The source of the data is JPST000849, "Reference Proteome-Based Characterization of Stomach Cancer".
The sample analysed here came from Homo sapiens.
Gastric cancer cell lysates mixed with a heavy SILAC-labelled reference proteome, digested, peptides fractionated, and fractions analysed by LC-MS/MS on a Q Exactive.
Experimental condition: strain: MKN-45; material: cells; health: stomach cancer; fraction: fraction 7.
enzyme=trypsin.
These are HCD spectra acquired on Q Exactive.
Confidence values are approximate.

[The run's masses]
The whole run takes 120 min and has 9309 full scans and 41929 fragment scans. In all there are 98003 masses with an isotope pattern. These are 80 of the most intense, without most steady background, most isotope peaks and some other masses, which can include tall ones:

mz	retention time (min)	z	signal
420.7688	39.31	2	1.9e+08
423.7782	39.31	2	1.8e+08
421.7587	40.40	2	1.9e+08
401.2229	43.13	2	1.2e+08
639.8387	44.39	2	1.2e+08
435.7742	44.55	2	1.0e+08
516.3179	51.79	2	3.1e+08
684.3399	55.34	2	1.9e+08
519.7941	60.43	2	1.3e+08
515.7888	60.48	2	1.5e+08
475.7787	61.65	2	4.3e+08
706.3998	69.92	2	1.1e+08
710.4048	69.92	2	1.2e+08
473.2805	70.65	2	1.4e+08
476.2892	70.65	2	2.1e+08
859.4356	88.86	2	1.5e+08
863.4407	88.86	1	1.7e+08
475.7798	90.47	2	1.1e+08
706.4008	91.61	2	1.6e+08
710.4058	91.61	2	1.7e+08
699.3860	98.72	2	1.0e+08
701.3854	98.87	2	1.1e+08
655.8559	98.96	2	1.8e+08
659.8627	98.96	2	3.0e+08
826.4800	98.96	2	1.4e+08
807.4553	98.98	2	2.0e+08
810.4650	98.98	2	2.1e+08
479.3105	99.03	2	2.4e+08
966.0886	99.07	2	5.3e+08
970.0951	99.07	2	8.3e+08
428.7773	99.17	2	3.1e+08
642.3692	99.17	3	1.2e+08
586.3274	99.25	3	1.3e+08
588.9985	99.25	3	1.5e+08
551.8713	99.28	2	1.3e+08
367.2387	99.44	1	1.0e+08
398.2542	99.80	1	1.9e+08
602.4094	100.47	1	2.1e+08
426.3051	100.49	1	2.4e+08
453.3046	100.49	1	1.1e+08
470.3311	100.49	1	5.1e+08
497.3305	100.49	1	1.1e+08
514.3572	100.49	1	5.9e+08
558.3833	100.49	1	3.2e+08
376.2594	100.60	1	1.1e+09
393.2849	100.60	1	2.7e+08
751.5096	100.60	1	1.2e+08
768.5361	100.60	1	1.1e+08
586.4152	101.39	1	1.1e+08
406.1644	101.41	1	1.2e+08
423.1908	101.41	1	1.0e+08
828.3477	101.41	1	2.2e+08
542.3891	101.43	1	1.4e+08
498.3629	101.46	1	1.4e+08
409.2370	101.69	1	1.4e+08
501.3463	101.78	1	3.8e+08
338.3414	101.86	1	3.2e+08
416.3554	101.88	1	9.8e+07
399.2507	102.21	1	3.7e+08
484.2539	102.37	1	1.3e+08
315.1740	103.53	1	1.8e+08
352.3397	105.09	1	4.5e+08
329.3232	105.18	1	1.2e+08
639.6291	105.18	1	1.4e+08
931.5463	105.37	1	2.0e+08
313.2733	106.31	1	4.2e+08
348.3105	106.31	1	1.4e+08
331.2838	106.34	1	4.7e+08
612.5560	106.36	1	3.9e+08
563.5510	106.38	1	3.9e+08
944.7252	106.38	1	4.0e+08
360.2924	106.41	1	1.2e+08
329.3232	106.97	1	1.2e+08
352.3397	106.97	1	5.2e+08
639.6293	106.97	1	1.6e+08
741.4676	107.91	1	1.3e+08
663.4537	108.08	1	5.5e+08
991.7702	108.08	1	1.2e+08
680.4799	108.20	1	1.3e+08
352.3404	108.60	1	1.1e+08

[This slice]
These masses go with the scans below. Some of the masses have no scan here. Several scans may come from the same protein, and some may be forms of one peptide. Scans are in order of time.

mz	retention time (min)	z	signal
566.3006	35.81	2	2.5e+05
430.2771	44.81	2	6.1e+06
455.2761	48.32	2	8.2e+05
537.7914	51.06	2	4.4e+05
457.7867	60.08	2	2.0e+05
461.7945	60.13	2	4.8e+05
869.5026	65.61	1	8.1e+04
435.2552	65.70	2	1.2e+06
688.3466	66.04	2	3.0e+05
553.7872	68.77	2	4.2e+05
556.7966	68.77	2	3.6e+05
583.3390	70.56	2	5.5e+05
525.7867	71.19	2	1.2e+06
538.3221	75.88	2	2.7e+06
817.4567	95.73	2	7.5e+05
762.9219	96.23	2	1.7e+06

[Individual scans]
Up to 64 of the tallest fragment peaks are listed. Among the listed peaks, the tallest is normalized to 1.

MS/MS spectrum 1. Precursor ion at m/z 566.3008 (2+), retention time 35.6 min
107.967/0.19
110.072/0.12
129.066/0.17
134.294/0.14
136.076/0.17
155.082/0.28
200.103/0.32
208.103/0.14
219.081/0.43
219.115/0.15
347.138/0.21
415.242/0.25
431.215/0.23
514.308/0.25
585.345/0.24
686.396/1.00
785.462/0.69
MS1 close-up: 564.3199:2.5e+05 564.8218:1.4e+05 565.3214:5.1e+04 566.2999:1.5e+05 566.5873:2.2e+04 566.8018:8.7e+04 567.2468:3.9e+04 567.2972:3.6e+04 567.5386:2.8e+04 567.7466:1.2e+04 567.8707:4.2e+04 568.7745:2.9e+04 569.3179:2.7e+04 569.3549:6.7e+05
Putative IDs: {"GAAM[+15.9949]VTAVAYR[+6.0201]": "very high"}
From: Hexokinase-1 (HK1, P19367) (or a close relative)
Peak identities:
m/z 415.242: y3 +AYR[+6.0201]
m/z 514.308: y4 +V
m/z 585.345: y5 +A
m/z 686.396: y6 +T
m/z 785.462: y7 +V
m/z 129.066: b2 +GA
m/z 200.103: b3 +A
m/z 347.138: b4 +M[+15.9949]
m/z 219.081: int AM[+15.9949]
m/z 136.076: Imm-Y

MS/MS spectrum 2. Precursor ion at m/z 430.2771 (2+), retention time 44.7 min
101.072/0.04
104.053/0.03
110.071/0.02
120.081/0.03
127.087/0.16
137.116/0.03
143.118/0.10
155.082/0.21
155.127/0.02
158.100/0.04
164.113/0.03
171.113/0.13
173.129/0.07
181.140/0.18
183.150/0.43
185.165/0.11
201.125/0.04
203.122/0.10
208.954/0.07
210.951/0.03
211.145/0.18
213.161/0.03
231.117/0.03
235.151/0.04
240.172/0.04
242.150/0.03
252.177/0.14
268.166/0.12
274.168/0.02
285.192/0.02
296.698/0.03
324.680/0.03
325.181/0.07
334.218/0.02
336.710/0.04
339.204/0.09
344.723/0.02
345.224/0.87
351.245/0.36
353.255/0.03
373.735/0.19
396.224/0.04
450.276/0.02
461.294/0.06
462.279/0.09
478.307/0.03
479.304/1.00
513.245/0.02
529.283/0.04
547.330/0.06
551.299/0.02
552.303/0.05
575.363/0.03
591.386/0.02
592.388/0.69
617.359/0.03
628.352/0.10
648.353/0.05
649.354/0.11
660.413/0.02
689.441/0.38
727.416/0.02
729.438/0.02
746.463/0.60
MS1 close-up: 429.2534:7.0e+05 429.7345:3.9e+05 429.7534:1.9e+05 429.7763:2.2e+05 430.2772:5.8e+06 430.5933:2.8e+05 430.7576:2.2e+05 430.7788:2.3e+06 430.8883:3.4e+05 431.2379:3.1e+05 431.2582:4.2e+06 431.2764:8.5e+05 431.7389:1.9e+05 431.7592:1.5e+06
Putative IDs: {"LGPLQVAR[+6.0201]": "very high"}
From: Electron transfer flavoprotein subunit beta (ETFB, P38117)
Peak identities:
m/z 181.140: y1 +R[+6.0201]
m/z 252.177: y2 +A
m/z 351.245: y3 +V
m/z 479.304: y4 +Q
m/z 592.388: y5 +L
m/z 296.698: y5++
m/z 689.441: y6 +P
m/z 345.224: y6++
m/z 746.463: y7 +G
m/z 373.735: y7++
m/z 171.113: b2 +LG
m/z 268.166: b3 +P
m/z 164.113: y1-NH3
m/z 235.151: y2-NH3
m/z 334.218: y3-NH3
m/z 461.294: y4-H2O
m/z 462.279: y4-NH3
m/z 575.363: y5-NH3
m/z 336.710: y6-NH3++
m/z 729.438: y7-NH3
m/z 143.118: a2
m/z 240.172: a3
m/z 127.087: int GP-CO
m/z 155.082: int GP
m/z 183.150: int PL-CO
m/z 211.145: int PL
m/z 242.150: int LQ
m/z 339.204: int PLQ
m/z 396.224: int GPLQ
m/z 101.072: Imm-Q

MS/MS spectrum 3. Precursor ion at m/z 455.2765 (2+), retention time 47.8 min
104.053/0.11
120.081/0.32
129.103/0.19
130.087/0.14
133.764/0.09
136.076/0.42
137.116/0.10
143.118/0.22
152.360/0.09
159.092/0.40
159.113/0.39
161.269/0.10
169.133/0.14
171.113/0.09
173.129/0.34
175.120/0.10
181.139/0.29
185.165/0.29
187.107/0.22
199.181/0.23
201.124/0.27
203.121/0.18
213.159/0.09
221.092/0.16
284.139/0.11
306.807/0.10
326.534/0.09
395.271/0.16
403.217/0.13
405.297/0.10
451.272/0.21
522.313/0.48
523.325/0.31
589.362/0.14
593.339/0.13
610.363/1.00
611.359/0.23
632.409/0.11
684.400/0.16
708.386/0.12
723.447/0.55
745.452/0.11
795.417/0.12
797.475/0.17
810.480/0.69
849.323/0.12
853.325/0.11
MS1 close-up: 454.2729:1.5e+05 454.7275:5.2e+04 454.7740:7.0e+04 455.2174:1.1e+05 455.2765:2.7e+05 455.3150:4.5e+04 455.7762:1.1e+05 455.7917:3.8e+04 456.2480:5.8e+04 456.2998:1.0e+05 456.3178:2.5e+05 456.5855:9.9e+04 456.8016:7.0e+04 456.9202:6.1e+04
Putative IDs: {"VSISQLTR[+6.0201]": "very high"}
From: Golgin subfamily B member 1 (GOLGB1, Q14789)
Peak identities:
m/z 181.139: y1 +R[+6.0201]
m/z 395.271: y3 +LT
m/z 523.325: y4 +Q
m/z 610.363: y5 +S
m/z 723.447: y6 +I
m/z 810.480: y7 +S
m/z 187.107: b2 +VS
m/z 593.339: y5-NH3
m/z 159.113: a2

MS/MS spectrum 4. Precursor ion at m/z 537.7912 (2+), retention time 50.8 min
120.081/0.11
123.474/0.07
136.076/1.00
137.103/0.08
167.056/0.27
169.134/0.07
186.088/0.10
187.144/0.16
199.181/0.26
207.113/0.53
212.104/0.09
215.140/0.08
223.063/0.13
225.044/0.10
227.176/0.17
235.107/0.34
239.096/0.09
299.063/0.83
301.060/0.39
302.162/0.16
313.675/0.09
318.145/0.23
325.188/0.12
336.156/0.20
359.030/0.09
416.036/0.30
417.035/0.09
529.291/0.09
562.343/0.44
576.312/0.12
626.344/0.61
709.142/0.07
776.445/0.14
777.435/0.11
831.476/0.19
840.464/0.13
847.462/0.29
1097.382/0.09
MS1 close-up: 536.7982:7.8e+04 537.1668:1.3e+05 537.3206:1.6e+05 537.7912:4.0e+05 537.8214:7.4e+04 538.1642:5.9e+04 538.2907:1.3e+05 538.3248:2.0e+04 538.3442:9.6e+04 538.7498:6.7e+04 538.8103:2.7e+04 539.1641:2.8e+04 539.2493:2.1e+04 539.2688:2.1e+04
Putative IDs: {"YATLPNIM[+15.9949]K[+8.0142]": "very high"}
From: Electron transfer flavoprotein subunit beta (ETFB, P38117)
Peak identities:
m/z 302.162: y2 +M[+15.9949]K[+8.0142]
m/z 529.291: y4 +NI
m/z 626.344: y5 +P
m/z 313.675: y5++
m/z 840.464: y7 +TL
m/z 235.107: b2 +YA
m/z 336.156: b3 +T
m/z 562.343: y5-CH4SO
m/z 318.145: b3-H2O
m/z 207.113: a2
m/z 187.144: int TL-CO
m/z 212.104: int PN
m/z 215.140: int TL
m/z 325.188: int LPN
m/z 136.076: Imm-Y

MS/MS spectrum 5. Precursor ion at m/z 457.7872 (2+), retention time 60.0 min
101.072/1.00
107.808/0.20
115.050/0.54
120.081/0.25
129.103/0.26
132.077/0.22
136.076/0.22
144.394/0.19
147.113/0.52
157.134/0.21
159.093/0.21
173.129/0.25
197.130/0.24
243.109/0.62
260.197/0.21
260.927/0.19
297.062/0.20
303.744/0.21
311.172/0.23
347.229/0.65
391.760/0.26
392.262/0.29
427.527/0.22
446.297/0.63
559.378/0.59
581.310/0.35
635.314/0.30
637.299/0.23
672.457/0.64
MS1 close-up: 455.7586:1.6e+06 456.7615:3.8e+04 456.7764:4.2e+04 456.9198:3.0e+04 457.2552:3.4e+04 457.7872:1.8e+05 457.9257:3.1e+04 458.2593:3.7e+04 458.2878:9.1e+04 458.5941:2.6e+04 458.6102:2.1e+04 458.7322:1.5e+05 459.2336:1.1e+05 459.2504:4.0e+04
Putative IDs: {"GGQLLVSLK": "very high"}
From: U3 small nucleolar RNA-associated protein 15 homolog (UTP15, Q8TED0)
Peak identities:
m/z 147.113: y1 +K
m/z 260.197: y2 +L
m/z 347.229: y3 +S
m/z 446.297: y4 +V
m/z 559.378: y5 +L
m/z 672.457: y6 +L
m/z 115.050: b2 +GG
m/z 243.109: b3 +Q
m/z 129.103: y1-H2O
m/z 391.760: y7-H2O++
m/z 101.072: Imm-Q

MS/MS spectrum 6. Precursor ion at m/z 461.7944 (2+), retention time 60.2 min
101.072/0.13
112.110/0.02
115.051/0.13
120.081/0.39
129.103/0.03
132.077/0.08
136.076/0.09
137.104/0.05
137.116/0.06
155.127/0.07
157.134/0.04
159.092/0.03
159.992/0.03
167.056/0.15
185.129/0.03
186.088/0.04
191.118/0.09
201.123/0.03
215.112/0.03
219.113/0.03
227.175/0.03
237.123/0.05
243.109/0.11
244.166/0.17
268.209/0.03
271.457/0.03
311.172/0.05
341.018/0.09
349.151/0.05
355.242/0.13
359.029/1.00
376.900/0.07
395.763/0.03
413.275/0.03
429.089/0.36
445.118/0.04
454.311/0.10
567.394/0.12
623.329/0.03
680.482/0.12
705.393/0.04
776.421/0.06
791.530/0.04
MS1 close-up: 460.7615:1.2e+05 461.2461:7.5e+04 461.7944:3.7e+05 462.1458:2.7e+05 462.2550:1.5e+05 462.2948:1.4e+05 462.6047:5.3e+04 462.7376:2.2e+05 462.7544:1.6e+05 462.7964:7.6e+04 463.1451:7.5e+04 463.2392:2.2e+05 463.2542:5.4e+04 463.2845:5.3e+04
Relative to scan 5, the neutral mass is about 8.01 Da heavier. Shared peaks include that scan's b2 and b3. Moved by the same mass: scan 5's y1 to 155.127, y2 to 268.209, y3 to 355.242, y4 to 454.311, y5 to 567.394.
Putative IDs: {"GGQLLVSLK[+8.0142]": "very high"}
From: U3 small nucleolar RNA-associated protein 15 homolog (UTP15, Q8TED0)
Peak identities:
m/z 155.127: y1 +K[+8.0142]
m/z 268.209: y2 +L
m/z 355.242: y3 +S
m/z 454.311: y4 +V
m/z 567.394: y5 +L
m/z 680.482: y6 +L
m/z 115.051: b2 +GG
m/z 243.109: b3 +Q
m/z 137.116: y1-H2O
m/z 395.763: y7-H2O++
m/z 215.112: a3
m/z 413.275: int LLVS
m/z 101.072: Imm-Q

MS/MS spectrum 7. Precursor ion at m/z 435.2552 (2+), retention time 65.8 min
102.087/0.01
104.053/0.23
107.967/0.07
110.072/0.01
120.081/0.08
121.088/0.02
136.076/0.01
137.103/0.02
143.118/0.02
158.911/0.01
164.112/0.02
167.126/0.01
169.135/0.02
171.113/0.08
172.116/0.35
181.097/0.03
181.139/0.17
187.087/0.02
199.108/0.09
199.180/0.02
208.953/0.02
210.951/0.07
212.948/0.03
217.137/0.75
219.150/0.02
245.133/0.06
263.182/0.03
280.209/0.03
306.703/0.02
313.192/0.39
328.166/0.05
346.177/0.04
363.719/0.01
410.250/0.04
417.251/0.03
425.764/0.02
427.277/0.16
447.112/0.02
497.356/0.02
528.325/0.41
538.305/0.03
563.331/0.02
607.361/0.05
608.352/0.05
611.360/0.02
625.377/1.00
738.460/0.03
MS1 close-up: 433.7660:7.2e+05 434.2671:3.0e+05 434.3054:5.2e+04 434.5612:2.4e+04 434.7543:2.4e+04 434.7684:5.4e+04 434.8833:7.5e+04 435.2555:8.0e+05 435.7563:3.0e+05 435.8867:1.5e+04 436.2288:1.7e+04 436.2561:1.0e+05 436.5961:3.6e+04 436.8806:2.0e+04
Putative IDs: {"MLPTFVR[+6.0201]": "very high"}
From: Hexokinase-1 (HK1, P19367) (or a close relative)
Peak identities:
m/z 181.139: y1 +R[+6.0201]
m/z 280.209: y2 +V
m/z 427.277: y3 +F
m/z 528.325: y4 +T
m/z 625.377: y5 +P
m/z 313.192: y5++
m/z 738.460: y6 +L
m/z 245.133: b2 +ML
m/z 164.112: y1-NH3
m/z 263.182: y2-NH3
m/z 410.250: y3-NH3
m/z 607.361: y5-H2O
m/z 608.352: y5-NH3
m/z 217.137: a2
m/z 171.113: int PT-CO
m/z 181.097: int PT-H2O
m/z 199.108: int PT
m/z 328.166: int PTF-H2O
m/z 346.177: int PTF
m/z 104.053: Imm-M
m/z 120.081: Imm-F

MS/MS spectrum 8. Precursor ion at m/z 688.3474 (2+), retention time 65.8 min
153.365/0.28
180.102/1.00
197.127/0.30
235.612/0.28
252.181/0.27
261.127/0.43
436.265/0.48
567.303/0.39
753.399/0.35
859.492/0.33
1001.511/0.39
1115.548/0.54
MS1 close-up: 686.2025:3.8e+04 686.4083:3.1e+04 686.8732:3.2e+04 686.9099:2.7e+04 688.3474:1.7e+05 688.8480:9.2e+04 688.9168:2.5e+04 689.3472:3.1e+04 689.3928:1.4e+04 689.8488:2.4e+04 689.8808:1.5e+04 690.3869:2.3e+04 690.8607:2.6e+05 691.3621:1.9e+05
Putative IDs: {"IM[+15.9949]NTFSVMPSPK[+8.0142]": "very high"}
From: Tubulin beta-2A chain (TUBB2A, Q13885) (or a close relative)
Peak identities:
m/z 252.181: y2 +PK[+8.0142]
m/z 436.265: y4 +PS
m/z 567.303: y5 +M
m/z 753.399: y7 +SV
m/z 1001.511: y9 +TF
m/z 1115.548: y10 +N
m/z 261.127: b2 +IM[+15.9949]
m/z 197.127: b2-CH4SO

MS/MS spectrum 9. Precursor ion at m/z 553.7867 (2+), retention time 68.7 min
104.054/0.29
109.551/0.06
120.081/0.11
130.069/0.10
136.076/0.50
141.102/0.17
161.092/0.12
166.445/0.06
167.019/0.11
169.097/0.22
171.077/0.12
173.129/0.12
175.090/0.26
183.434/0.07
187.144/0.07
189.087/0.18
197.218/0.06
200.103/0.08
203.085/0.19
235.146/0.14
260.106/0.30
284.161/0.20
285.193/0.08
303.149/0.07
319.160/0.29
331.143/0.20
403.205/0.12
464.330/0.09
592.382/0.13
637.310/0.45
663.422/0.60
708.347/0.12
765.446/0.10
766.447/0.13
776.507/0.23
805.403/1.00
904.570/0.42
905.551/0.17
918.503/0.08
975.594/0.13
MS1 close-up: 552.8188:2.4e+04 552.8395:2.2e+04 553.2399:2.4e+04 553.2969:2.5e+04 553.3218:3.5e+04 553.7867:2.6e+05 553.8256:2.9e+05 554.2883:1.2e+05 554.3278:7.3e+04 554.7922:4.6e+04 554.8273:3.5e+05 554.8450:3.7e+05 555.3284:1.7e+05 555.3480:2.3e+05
Putative IDs: {"TSLPAPMFSR": "high"}
From: Oxysterol-binding protein-related protein 2 (OSBPL2, Q9H1P3)
Peak identities:
m/z 637.310: y5
m/z 319.160: y5++
m/z 708.347: y6 +A
m/z 805.403: y7 +P
m/z 403.205: y7++
m/z 189.087: b2 +TS
m/z 171.077: b2-H2O
m/z 284.161: b3-H2O
m/z 161.092: a2
m/z 104.054: Imm-M
m/z 120.081: Imm-F

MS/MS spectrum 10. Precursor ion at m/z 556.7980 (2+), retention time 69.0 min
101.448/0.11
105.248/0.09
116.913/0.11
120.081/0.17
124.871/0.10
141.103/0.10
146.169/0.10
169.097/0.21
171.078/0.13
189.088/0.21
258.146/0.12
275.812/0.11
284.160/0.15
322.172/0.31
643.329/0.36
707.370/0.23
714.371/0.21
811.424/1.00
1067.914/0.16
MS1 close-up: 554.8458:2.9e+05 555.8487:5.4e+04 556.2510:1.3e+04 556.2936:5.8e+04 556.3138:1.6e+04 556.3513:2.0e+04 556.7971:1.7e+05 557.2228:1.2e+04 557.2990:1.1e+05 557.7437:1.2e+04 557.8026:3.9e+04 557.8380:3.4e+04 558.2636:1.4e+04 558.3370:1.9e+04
Against scan 9, this peptide measures about 6.02 Da heavier. The peaks in common include scan 9's b2. Moved by the same mass, divided by the ion's charge: scan 9's y5 to 643.329, y5++ to 322.172, y6 to 714.371, y7 to 811.424.
Putative IDs: {"TSLPAPMFSR[+6.0201]": "high"}
From: Oxysterol-binding protein-related protein 2 (OSBPL2, Q9H1P3)
Peak identities:
m/z 643.329: y5
m/z 322.172: y5++
m/z 714.371: y6 +A
m/z 811.424: y7 +P
m/z 189.088: b2 +TS
m/z 171.078: b2-H2O
m/z 284.160: b3-H2O
m/z 141.103: int PA-CO
m/z 169.097: int PA
m/z 120.081: Imm-F

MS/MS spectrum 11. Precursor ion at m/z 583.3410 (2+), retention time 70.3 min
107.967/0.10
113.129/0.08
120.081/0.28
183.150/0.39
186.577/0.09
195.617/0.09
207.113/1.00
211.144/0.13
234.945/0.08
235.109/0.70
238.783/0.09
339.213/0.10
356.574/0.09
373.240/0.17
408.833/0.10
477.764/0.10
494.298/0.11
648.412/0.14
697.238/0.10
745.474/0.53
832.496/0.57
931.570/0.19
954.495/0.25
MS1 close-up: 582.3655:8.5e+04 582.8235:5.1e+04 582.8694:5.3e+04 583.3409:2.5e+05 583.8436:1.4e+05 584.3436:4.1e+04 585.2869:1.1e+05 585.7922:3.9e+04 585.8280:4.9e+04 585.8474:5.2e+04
Putative IDs: {"SFVSPPVLSPK[+8.0142]": "very high"}
From: N-alpha-acetyltransferase 35, NatC auxiliary subunit (NAA35, Q5VZE5)
Peak identities:
m/z 339.213: y3 +SPK[+8.0142]
m/z 648.412: y6 +PVL
m/z 745.474: y7 +P
m/z 373.240: y7++
m/z 832.496: y8 +S
m/z 931.570: y9 +V
m/z 235.109: b2 +SF
m/z 207.113: a2
m/z 494.298: int PPVLS
m/z 120.081: Imm-F

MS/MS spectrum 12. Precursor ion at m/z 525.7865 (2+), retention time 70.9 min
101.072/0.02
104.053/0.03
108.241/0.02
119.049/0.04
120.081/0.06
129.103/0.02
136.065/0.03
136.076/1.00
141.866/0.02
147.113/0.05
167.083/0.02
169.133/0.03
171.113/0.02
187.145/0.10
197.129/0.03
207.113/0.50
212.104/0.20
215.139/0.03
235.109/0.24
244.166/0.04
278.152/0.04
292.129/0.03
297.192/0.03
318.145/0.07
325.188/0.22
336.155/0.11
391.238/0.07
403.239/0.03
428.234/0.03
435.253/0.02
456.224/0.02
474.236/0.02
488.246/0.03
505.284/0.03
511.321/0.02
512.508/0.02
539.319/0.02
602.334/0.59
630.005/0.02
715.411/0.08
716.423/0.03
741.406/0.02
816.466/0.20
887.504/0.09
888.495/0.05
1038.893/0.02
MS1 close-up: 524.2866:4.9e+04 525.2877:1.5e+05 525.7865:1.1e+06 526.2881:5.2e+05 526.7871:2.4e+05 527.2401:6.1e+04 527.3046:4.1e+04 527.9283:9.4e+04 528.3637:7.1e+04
Compared with scan 4, the neutral mass is about 24.01 Da lighter. Recurring here: scan 4's b2 and b3. Shifted by that mass: scan 4's y2 to 278.152, y4 to 505.284, y5 to 602.334, y7 to 816.466.
Putative IDs: {"YATLPNIMK": "very high"}
From: Electron transfer flavoprotein subunit beta (ETFB, P38117)
Peak identities:
m/z 147.113: y1 +K
m/z 278.152: y2 +M
m/z 391.238: y3 +I
m/z 505.284: y4 +N
m/z 602.334: y5 +P
m/z 715.411: y6 +L
m/z 816.466: y7 +T
m/z 887.504: y8 +A
m/z 235.109: b2 +YA
m/z 336.155: b3 +T
m/z 129.103: y1-H2O
m/z 435.253: y8-H2O++
m/z 318.145: b3-H2O
m/z 207.113: a2
m/z 187.145: int TL-CO
m/z 197.129: int TL-H2O
m/z 212.104: int PN
m/z 215.139: int TL
m/z 325.188: int LPN
m/z 104.053: Imm-M
m/z 136.076: Imm-Y

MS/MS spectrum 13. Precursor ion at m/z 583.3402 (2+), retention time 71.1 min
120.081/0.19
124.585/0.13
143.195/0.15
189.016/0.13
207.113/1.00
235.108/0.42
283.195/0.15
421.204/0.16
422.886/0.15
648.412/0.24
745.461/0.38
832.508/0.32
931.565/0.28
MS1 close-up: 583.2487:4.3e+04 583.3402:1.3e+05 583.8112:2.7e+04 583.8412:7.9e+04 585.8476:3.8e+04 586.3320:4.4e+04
The same precursor as scan 11. Shared peaks include that scan's b2, y6, y7, y8 and y9.
Putative IDs: {"SFVSPPVLSPK[+8.0142]": "high"}
From: N-alpha-acetyltransferase 35, NatC auxiliary subunit (NAA35, Q5VZE5)
Peak identities:
m/z 648.412: y6
m/z 745.461: y7 +P
m/z 832.508: y8 +S
m/z 931.565: y9 +V
m/z 235.108: b2 +SF
m/z 421.204: b4 +VS
m/z 207.113: a2
m/z 120.081: Imm-F

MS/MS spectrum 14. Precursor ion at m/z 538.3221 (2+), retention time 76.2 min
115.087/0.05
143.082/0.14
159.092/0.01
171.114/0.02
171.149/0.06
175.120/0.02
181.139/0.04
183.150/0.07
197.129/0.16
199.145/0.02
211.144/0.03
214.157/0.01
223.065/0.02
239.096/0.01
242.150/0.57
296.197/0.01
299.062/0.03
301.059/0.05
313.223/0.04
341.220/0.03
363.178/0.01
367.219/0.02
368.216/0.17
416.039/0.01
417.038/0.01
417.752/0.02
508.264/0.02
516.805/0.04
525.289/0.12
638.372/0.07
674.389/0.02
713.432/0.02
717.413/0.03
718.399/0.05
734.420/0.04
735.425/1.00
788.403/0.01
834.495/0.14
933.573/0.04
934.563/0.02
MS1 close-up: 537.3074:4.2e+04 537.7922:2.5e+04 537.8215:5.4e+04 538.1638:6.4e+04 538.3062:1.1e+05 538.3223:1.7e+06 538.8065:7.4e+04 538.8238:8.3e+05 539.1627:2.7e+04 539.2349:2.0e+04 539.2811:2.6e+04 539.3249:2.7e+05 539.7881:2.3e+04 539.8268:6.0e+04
Putative IDs: {"AAVVPLGTWR[+6.0201]": "very high"}
From: 3-beta-hydroxysteroid-Delta(8),Delta(7)-isomerase (EBP, Q15125)
Peak identities:
m/z 181.139: y1 +R[+6.0201]
m/z 367.219: y2 +W
m/z 525.289: y4 +GT
m/z 638.372: y5 +L
m/z 735.425: y6 +P
m/z 368.216: y6++
m/z 834.495: y7 +V
m/z 417.752: y7++
m/z 143.082: b2 +AA
m/z 242.150: b3 +V
m/z 341.220: b4 +V
m/z 508.264: y4-NH3
m/z 717.413: y6-H2O
m/z 718.399: y6-NH3
m/z 115.087: a2
m/z 214.157: a3
m/z 313.223: a4
m/z 171.114: int AV
m/z 171.149: int VV-CO
m/z 183.150: int PL-CO
m/z 197.129: int VP
m/z 199.145: int VV
m/z 211.144: int PL
m/z 296.197: int VVP
m/z 159.092: Imm-W

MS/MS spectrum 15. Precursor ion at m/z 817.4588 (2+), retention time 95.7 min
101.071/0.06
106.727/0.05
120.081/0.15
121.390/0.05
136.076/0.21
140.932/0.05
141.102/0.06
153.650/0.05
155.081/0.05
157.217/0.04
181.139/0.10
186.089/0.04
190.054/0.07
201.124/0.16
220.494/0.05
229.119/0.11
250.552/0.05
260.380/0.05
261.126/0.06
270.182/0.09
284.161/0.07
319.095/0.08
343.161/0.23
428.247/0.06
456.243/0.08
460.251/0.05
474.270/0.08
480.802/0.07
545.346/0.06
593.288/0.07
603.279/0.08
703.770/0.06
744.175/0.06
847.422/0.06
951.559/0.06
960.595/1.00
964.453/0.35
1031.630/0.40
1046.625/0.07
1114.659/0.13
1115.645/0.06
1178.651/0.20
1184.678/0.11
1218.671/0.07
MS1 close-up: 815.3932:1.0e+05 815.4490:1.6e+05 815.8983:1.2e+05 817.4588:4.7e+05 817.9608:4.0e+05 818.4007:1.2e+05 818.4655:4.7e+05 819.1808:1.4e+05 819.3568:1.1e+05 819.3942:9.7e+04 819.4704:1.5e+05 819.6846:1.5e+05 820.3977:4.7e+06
Putative IDs: {"DLNLM[+15.9949]APGLTIQAVR[+6.0201]": "moderate"}
From: Erlin-1 (ERLIN1, O75477), if the peptide is right
Peak identities:
m/z 181.139: y1 +R[+6.0201]
m/z 960.595: y9
m/z 480.802: y9++
m/z 1031.630: y10 +A
m/z 1178.651: y11 +M[+15.9949]
m/z 229.119: b2 +DL
m/z 343.161: b3 +N
m/z 456.243: b4 +L
m/z 603.279: b5 +M[+15.9949]
m/z 1114.659: y11-CH4SO
m/z 201.124: a2
m/z 428.247: a4
m/z 155.081: int PG
m/z 261.126: int LM[+15.9949]
m/z 101.071: Imm-Q

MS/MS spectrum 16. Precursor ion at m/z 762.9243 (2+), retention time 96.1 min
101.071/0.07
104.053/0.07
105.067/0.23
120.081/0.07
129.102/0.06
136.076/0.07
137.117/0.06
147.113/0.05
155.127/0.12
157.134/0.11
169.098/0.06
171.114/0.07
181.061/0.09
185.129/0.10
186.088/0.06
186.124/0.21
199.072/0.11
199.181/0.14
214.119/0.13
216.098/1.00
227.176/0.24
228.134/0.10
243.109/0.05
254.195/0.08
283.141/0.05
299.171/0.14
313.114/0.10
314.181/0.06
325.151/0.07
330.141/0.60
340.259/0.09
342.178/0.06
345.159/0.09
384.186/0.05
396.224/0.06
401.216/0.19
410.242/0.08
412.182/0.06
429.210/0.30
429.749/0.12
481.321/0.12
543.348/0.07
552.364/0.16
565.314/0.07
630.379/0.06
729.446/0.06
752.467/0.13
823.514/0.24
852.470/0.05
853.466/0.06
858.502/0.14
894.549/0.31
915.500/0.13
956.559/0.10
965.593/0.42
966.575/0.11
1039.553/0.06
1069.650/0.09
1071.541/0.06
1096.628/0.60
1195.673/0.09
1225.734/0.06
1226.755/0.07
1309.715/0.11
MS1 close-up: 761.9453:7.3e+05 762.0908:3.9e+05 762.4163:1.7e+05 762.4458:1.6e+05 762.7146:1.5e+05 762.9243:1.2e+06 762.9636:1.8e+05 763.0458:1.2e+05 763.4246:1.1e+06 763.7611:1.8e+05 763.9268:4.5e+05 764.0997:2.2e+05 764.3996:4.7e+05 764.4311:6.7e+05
Putative IDs: {"SQNVMAAASIANIVK[+8.0142]": "high"}
From: T-complex protein 1 subunit alpha (TCP1, P17987)
Peak identities:
m/z 155.127: y1 +K[+8.0142]
m/z 254.195: y2 +V
m/z 481.321: y4 +NI
m/z 552.364: y5 +A
m/z 752.467: y7 +SI
m/z 823.514: y8 +A
m/z 894.549: y9 +A
m/z 965.593: y10 +A
m/z 1096.628: y11 +M
m/z 216.098: b2 +SQ
m/z 330.141: b3 +N
m/z 429.210: b4 +V
m/z 137.117: y1-H2O
m/z 199.072: b2-NH3
m/z 313.114: b3-NH3
m/z 412.182: b4-NH3
m/z 401.216: a4
m/z 157.134: int IA-CO
m/z 185.129: int IA
m/z 186.088: int AN
m/z 186.124: int NV-CO
m/z 214.119: int NV
m/z 228.134: int NI
m/z 243.109: int QN
m/z 299.171: int IAN
m/z 342.178: int QNV
m/z 345.159: int NVM
m/z 101.071: Imm-Q
m/z 104.053: Imm-M

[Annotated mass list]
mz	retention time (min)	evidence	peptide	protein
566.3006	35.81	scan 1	GAAM[+15.9949]VTAVAYR[+6.0201]	HK1 (or a close relative)
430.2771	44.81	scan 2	LGPLQVAR[+6.0201]	ETFB
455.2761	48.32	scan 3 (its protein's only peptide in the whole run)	VSISQLTR[+6.0201]	GOLGB1 (rests on one peptide)
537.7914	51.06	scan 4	YATLPNIM[+15.9949]K[+8.0142]	ETFB
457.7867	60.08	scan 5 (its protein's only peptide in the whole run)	GGQLLVSLK	UTP15 (rests on one peptide)
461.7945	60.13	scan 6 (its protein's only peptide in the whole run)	GGQLLVSLK[+8.0142]	UTP15 (rests on one peptide)
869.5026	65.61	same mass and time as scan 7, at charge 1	MLPTFVR[+6.0201]	HK1 (or a close relative)
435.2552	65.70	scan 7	MLPTFVR[+6.0201]	HK1 (or a close relative)
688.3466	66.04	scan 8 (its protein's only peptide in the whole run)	IM[+15.9949]NTFSVMPSPK[+8.0142]	TUBB2A (or a close relative) (rests on one peptide)
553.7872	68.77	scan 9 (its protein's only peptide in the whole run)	TSLPAPMFSR	OSBPL2 (rests on one peptide)
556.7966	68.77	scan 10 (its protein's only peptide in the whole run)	TSLPAPMFSR[+6.0201]	OSBPL2 (rests on one peptide)
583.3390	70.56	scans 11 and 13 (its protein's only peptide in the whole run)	SFVSPPVLSPK[+8.0142]	NAA35 (rests on one peptide)
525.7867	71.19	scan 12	YATLPNIMK	ETFB
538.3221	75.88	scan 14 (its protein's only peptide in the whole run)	AAVVPLGTWR[+6.0201]	EBP (rests on one peptide)
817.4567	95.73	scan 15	DLNLM[+15.9949]APGLTIQAVR[+6.0201] (uncertain)	ERLIN1, if the peptide is right
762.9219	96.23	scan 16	SQNVMAAASIANIVK[+8.0142]	TCP1

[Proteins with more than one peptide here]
- Scans 1 and 7: 2 peptides of Hexokinase-1 (HK1, P19367). These scans cover residues 63-69 and 452-462 of its 917 residues. Each could also come from a close relative.
- Scans 2, 4 and 12: 2 peptides of Electron transfer flavoprotein subunit beta (ETFB, P38117). These scans cover residues 99-106 and 192-200 of its 255 residues.